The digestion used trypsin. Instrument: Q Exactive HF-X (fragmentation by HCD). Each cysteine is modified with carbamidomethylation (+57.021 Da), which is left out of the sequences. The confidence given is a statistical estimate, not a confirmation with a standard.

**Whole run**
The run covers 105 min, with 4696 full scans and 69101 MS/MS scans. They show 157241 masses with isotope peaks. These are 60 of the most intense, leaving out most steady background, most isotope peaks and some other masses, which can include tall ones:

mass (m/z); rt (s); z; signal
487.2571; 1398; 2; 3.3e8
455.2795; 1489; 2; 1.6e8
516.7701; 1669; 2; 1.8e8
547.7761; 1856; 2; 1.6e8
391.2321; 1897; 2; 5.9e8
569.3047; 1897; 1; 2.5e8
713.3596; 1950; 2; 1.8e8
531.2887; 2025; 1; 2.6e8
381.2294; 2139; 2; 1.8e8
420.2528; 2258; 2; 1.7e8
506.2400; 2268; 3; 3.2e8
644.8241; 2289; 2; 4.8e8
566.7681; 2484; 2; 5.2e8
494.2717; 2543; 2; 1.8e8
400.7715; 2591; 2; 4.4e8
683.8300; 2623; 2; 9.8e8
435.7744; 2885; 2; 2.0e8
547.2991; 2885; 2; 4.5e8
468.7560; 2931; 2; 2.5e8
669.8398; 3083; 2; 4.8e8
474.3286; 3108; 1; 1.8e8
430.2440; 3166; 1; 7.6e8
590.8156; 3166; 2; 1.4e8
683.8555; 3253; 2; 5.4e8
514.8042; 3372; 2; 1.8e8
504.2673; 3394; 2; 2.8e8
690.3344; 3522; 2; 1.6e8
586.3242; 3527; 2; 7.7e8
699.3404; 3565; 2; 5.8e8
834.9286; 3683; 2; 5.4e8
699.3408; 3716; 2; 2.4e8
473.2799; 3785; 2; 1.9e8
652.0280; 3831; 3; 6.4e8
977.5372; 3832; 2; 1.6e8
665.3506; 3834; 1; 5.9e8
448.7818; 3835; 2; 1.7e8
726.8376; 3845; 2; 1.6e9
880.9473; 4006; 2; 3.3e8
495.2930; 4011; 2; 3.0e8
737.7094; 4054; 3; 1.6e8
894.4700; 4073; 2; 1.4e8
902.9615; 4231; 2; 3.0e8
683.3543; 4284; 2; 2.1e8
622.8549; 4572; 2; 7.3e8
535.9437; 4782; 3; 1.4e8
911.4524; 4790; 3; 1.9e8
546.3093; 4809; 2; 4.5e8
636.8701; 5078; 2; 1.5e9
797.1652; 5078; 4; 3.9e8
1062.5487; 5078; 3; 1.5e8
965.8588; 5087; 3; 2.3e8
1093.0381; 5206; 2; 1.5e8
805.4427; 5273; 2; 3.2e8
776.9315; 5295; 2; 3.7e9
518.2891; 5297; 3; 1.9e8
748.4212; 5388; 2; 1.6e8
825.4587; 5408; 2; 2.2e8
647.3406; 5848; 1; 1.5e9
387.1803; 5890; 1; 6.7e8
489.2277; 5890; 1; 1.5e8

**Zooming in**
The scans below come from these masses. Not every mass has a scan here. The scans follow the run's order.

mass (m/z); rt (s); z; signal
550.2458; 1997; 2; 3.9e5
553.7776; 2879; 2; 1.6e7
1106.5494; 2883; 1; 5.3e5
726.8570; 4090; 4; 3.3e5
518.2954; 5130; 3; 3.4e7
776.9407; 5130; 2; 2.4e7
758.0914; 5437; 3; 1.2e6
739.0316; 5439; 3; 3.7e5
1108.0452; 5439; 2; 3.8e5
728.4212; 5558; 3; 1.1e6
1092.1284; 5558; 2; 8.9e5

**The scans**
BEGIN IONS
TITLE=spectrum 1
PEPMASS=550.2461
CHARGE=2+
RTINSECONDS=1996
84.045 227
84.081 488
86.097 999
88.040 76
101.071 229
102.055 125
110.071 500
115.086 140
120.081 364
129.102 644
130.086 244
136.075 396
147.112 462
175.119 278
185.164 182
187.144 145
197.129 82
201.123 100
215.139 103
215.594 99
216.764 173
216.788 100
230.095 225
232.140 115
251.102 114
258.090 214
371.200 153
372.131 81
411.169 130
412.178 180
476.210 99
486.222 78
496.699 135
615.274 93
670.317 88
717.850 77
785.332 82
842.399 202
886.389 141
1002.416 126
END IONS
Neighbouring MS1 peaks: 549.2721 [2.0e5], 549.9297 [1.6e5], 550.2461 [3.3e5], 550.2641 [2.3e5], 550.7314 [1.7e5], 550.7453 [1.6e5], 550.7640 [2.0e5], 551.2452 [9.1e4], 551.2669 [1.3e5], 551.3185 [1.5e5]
Possible peptides:
#1 PCNLEDSHK (confident)
Explained peaks: 86.097 = Imm-L/I; 129.102 = y1-H2O; 110.071 = Imm-H; 84.081 = Imm-K-NH3; 147.112 = y1; 130.086 = y1-NH3; 84.045 = Imm-E-H2O; 230.095 = a2; 258.090 = b2; 842.399 = y7; 371.200 = y3; 1002.416 = y8; 102.055 = Imm-E; 615.274 = y5; 372.131 = b3; 486.222 = y4; 88.040 = Imm-D

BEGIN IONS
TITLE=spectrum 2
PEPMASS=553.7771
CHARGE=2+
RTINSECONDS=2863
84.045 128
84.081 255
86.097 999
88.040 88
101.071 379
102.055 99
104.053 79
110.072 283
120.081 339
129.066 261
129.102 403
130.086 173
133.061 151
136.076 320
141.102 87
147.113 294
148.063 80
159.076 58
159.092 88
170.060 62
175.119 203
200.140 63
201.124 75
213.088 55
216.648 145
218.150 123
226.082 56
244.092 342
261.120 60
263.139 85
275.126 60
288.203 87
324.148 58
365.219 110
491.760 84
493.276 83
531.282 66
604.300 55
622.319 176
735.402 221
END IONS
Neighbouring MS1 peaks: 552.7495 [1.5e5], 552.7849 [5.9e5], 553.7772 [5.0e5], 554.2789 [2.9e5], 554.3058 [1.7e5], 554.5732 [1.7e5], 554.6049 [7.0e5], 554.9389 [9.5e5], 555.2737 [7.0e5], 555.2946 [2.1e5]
Possible peptides:
#1 GADQLEQFAK (confident)
Explained peaks: 86.097 = Imm-L/I; 129.102 = y1-H2O; 101.071 = a2; 244.092 = b3; 120.081 = Imm-F; 147.113 = y1; 129.066 = b2; 84.081 = Imm-K-NH3; 735.402 = y6; 622.319 = y5; 130.086 = y1-NH3; 84.045 = Imm-E-H2O; 218.150 = y2; 365.219 = y3; 102.055 = Imm-E; 88.040 = Imm-D; 493.276 = y4; 201.124 = y2-NH3; 200.140 = y2-H2O; 226.082 = b3-H2O

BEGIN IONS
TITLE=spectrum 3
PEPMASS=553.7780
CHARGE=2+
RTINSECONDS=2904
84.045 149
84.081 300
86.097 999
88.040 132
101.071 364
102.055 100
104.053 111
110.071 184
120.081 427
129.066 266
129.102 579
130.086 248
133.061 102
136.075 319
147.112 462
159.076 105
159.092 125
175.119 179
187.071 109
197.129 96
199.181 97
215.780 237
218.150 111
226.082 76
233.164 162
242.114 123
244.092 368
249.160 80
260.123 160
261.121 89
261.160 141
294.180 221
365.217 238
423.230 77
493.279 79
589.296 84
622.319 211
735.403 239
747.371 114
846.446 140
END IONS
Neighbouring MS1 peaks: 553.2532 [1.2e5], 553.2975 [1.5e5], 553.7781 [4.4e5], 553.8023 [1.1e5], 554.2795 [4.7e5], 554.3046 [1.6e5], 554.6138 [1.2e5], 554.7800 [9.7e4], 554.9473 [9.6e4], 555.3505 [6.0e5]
Same precursor as scan 2. Shared peaks include that scan's b2, b3, y1, y2, y3, y4, y5 and y6.
Possible peptides:
#1 GADQLEQFAK (confident)
Explained peaks: 86.097 = Imm-L/I; 129.102 = y1-H2O; 147.112 = y1; 120.081 = Imm-F; 244.092 = b3; 101.071 = a2; 84.081 = Imm-K-NH3; 129.066 = b2; 130.086 = y1-NH3; 735.403 = y6; 365.217 = y3; 622.319 = y5; 84.045 = Imm-E-H2O; 88.040 = Imm-D; 218.150 = y2; 187.071 = AD internal; 159.076 = AD-CO internal; 102.055 = Imm-E; 493.279 = y4; 423.230 = y7-H2O^2; 226.082 = b3-H2O

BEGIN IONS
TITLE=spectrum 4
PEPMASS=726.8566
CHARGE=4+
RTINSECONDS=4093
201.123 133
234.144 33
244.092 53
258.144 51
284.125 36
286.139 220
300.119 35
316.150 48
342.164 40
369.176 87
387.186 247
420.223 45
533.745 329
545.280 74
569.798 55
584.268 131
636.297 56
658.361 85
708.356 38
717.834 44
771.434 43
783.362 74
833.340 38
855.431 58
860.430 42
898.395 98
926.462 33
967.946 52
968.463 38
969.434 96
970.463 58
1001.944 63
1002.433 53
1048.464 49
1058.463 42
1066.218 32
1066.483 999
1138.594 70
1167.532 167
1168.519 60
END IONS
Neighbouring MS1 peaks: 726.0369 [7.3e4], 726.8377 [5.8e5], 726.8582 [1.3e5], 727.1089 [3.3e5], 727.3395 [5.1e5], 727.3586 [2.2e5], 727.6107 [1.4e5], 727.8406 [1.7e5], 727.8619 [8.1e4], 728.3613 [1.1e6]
Possible peptides:
#1 AGCTPLHWAAQGGHTECVSILLQQNR (tentative)
Explained peaks: 369.176 = b7^2; 658.361 = y5; 545.280 = y4; 1001.944 = b19-H2O^2; 1002.433 = b19-NH3^2; 771.434 = y6; 1058.463 = b20-H2O^2

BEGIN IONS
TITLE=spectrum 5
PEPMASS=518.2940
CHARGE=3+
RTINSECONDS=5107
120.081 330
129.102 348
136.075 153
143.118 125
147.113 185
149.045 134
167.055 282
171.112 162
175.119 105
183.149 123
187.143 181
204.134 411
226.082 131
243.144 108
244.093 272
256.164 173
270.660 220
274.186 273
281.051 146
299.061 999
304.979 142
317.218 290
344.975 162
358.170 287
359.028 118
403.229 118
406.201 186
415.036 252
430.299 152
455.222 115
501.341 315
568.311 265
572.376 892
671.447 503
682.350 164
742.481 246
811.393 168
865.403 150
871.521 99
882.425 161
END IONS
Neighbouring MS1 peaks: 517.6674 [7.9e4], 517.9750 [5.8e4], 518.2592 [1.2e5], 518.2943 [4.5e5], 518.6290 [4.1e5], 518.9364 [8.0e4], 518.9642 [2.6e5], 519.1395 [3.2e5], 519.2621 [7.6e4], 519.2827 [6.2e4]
Possible peptides:
#1 NKDPINEAVAALLGK (confident)
Explained peaks: 572.376 = y6; 671.447 = y7; 204.134 = y2; 129.102 = y1-H2O; 501.341 = y5; 317.218 = y3; 358.170 = b3; 244.093 = NE internal; 568.311 = b5; 742.481 = y8; 406.201 = b7^2; 147.113 = y1; 256.164 = AAL internal; 811.393 = b7; 682.350 = b6; 171.112 = AV internal; 882.425 = b8; 430.299 = y4; 865.403 = b8-NH3; 226.082 = NE-H2O internal; 143.118 = AV-CO internal; 455.222 = b4; 243.144 = b2; 871.521 = y9

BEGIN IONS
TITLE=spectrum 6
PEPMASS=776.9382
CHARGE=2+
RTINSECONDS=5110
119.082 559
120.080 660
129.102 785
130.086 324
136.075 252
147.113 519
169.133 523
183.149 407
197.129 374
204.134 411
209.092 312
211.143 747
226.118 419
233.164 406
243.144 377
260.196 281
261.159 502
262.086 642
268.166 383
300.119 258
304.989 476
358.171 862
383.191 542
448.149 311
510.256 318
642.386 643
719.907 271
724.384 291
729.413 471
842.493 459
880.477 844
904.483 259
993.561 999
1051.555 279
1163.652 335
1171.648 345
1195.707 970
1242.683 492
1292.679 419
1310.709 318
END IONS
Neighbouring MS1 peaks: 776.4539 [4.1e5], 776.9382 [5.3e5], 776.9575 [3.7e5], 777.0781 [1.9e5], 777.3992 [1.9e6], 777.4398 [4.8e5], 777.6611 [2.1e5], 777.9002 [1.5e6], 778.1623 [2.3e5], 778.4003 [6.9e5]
The same neutral mass as scan 5, at another charge and at about the same time. Recurring here: that scan's b2, b3, y1 and y2.
Possible peptides:
#1 NKDPINEAVAALLGK (fairly confident)
Explained peaks: 1195.707 = y12; 358.171 = b3; 129.102 = y1-H2O; 147.113 = y1; 226.118 = b2-NH3; 204.134 = y2; 243.144 = b2; 130.086 = y1-NH3; 1310.709 = y13; 719.907 = y14^2

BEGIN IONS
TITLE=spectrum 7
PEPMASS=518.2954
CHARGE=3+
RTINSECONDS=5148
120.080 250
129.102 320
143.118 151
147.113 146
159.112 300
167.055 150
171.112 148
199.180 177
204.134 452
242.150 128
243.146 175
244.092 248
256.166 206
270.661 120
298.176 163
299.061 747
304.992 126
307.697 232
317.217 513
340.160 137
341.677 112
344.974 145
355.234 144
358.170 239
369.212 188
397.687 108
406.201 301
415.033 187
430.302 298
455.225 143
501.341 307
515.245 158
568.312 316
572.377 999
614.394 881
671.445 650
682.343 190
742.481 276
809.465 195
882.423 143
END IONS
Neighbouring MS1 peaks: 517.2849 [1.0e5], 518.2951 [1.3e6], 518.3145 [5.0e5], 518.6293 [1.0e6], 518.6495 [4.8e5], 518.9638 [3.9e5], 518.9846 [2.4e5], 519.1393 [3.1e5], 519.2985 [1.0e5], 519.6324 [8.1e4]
Same neutral mass as scan 6, in a different charge state. The peaks in common include that scan's b2, b3, y1 and y2.
Possible peptides:
#1 NKDPINEAVAALLGK (confident)
Explained peaks: 572.377 = y6; 671.445 = y7; 317.217 = y3; 204.134 = y2; 129.102 = y1-H2O; 568.312 = b5; 501.341 = y5; 406.201 = b7^2; 159.112 = y3^2; 430.302 = y4; 742.481 = y8; 244.092 = NE internal; 358.170 = b3; 256.166 = AAL internal; 682.343 = b6; 243.146 = b2; 143.118 = AV-CO internal; 171.112 = AV internal; 147.113 = y1; 355.234 = VAAL internal; 882.423 = b8; 455.225 = b4; 340.160 = b3-H2O; 242.150 = AVA internal; 341.677 = b6^2; 397.687 = b7-NH3^2

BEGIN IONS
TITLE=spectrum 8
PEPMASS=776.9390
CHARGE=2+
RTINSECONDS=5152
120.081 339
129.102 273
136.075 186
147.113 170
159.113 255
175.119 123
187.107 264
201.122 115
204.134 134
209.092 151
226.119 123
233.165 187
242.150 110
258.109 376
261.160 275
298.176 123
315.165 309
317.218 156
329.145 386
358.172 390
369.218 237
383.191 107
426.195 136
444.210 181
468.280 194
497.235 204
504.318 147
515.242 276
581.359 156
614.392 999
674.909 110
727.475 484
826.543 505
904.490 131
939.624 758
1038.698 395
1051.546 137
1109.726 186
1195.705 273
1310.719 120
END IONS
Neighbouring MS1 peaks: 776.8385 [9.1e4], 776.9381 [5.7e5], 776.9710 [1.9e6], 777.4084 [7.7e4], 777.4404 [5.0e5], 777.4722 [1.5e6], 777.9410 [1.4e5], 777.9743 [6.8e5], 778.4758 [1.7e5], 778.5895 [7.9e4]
The same neutral mass as scan 7, at another charge and at about the same time. Shared peaks include scan 7's b3, y1, y2 and y3.
Possible peptides:
#1 NKDPINEAVAALLGK (fairly confident)
Explained peaks: 358.172 = b3; 129.102 = y1-H2O; 1195.705 = y12; 187.107 = y2-NH3; 147.113 = y1; 317.218 = y3; 204.134 = y2; 226.119 = b2-NH3; 1310.719 = y13

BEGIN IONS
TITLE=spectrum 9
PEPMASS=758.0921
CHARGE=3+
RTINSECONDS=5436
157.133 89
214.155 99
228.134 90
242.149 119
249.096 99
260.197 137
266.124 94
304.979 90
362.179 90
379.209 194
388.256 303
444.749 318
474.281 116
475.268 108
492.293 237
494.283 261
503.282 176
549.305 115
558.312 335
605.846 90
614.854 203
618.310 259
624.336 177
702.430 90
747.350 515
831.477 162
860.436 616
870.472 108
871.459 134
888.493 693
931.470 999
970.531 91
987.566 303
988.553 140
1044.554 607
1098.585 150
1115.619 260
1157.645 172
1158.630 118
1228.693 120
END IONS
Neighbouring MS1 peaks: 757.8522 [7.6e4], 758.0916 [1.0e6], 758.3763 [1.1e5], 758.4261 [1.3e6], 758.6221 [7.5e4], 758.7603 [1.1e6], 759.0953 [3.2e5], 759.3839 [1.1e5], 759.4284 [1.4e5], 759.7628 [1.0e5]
Possible peptides:
#1 QHILPLEGVQLLAIEDDGALK (confident)
Explained peaks: 931.470 = y9; 888.493 = b8; 860.436 = y8; 1044.554 = y10; 747.350 = y7; 558.312 = b10^2; 444.749 = b8^2; 987.566 = b9; 388.256 = y4; 494.283 = b9^2; 1115.619 = b10; 618.310 = y6; 492.293 = b4; 614.854 = b11^2; 379.209 = b3; 624.336 = PLEGVQ internal; 503.282 = y5; 1157.645 = y11; 831.477 = b7; 1098.585 = b10-NH3; 260.197 = y2; 871.459 = b8-NH3; 1228.693 = b11; 242.149 = QL internal; 474.281 = b4-H2O; 549.305 = b10-H2O^2; 870.472 = b8-H2O; 475.268 = b4-NH3; 214.155 = QL-CO internal; 249.096 = b2-NH3; 266.124 = b2; 970.531 = b9-NH3; 228.134 = VQ internal; 702.430 = b6; 605.846 = b11-H2O^2; 362.179 = b3-NH3

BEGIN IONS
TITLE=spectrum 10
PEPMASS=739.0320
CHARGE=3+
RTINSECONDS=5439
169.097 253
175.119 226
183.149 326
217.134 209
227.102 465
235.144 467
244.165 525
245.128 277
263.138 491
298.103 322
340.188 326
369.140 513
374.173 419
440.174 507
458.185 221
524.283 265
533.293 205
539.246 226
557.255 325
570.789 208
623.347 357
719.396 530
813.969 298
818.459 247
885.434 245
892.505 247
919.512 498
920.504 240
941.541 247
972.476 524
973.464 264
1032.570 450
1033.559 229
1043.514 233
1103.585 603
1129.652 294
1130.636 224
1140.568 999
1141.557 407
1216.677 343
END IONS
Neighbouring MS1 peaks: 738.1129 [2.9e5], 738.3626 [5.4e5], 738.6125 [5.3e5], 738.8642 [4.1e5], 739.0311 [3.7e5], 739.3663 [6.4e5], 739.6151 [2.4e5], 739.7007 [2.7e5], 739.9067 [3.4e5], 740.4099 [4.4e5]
Possible peptides:
#1 VMDALTAPFEPASFDVVYSR (fairly confident)
Explained peaks: 1140.568 = y10; 972.476 = y8; 374.173 = PFE internal; 623.347 = y5; 245.128 = y2-NH3; 524.283 = y4; 885.434 = y7; 1043.514 = y9; 175.119 = y1; 570.789 = y10^2

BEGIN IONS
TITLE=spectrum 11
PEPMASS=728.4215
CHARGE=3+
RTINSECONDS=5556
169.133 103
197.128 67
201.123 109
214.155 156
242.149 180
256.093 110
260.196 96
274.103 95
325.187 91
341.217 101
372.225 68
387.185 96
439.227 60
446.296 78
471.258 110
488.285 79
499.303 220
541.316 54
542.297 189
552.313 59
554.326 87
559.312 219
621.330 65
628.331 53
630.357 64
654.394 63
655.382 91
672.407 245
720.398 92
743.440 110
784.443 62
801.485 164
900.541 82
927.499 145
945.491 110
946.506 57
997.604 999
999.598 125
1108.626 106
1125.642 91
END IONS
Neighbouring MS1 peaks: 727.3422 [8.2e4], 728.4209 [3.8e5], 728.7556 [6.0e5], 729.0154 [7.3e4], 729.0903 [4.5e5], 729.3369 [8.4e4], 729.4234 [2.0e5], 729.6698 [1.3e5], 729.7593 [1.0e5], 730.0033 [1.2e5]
Possible peptides:
#1 QIVFAIASDIQPVQNLSVLK (confident)
Explained peaks: 997.604 = y9; 672.407 = b6; 499.303 = y9^2; 542.297 = b5-NH3; 242.149 = b2; 801.485 = y7; 214.155 = a2; 927.499 = b9-H2O; 471.258 = b4-NH3; 743.440 = b7; 256.093 = ASD-H2O internal; 945.491 = b9; 201.123 = LS internal; 1108.626 = y10-NH3; 169.133 = PV-CO internal; 341.217 = b3; 387.185 = IASD internal; 260.196 = y2; 274.103 = ASD internal; 325.187 = QPV internal; 1125.642 = y10; 655.382 = b6-NH3; 554.326 = y10-H2O^2; 900.541 = y8; 488.285 = b4; 446.296 = y4; 197.128 = PV internal; 654.394 = b6-H2O; 784.443 = y7-NH3; 439.227 = PVQN internal; 552.313 = PVQNL internal; 541.316 = b5-H2O

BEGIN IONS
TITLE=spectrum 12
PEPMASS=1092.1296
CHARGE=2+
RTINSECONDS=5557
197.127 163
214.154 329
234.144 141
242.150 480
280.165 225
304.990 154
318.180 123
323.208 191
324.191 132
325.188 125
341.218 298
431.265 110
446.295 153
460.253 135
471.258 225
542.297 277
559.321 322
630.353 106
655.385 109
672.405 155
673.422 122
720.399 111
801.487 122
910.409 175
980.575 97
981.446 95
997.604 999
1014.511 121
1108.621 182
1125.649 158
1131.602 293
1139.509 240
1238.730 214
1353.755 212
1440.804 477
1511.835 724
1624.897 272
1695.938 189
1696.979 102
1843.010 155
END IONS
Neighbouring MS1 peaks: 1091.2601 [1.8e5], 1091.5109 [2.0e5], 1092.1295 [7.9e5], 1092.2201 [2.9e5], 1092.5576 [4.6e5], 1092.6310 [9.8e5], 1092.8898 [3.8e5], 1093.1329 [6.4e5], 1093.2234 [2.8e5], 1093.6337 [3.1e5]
Same neutral mass as scan 11, at another charge and at about the same time. Shared peaks include that scan's b2, b3, b6, y4, y7, y9 and y10.
Possible peptides:
#1 QIVFAIASDIQPVQNLSVLK (confident)
Explained peaks: 997.604 = y9; 1511.835 = y14; 242.150 = b2; 1440.804 = y13; 214.154 = a2; 559.321 = b5; 341.218 = b3; 542.297 = b5-NH3; 1624.897 = b15; 471.258 = b4-NH3; 1238.730 = y11; 1353.755 = y12; 323.208 = b3-H2O; 1695.938 = y16; 1108.621 = y10-NH3; 197.127 = PV internal; 1125.649 = y10; 1843.010 = y17; 672.405 = b6; 446.295 = y4; 324.191 = b3-NH3; 325.188 = QPV internal; 318.180 = VFA internal; 673.422 = y6; 801.487 = y7; 431.265 = IVFA internal; 655.385 = b6-NH3; 980.575 = y9-NH3

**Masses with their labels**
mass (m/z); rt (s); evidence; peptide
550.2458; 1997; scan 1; PCNLEDSHK
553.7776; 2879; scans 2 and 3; GADQLEQFAK
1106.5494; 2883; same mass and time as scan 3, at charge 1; GADQLEQFAK
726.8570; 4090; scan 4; AGCTPLHWAAQGGHTECVSILLQQNR (uncertain)
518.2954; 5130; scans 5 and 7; NKDPINEAVAALLGK
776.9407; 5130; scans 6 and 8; NKDPINEAVAALLGK
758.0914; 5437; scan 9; QHILPLEGVQLLAIEDDGALK
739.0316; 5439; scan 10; VMDALTAPFEPASFDVVYSR
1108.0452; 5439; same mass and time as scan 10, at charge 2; VMDALTAPFEPASFDVVYSR
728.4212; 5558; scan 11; QIVFAIASDIQPVQNLSVLK
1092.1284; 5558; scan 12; QIVFAIASDIQPVQNLSVLK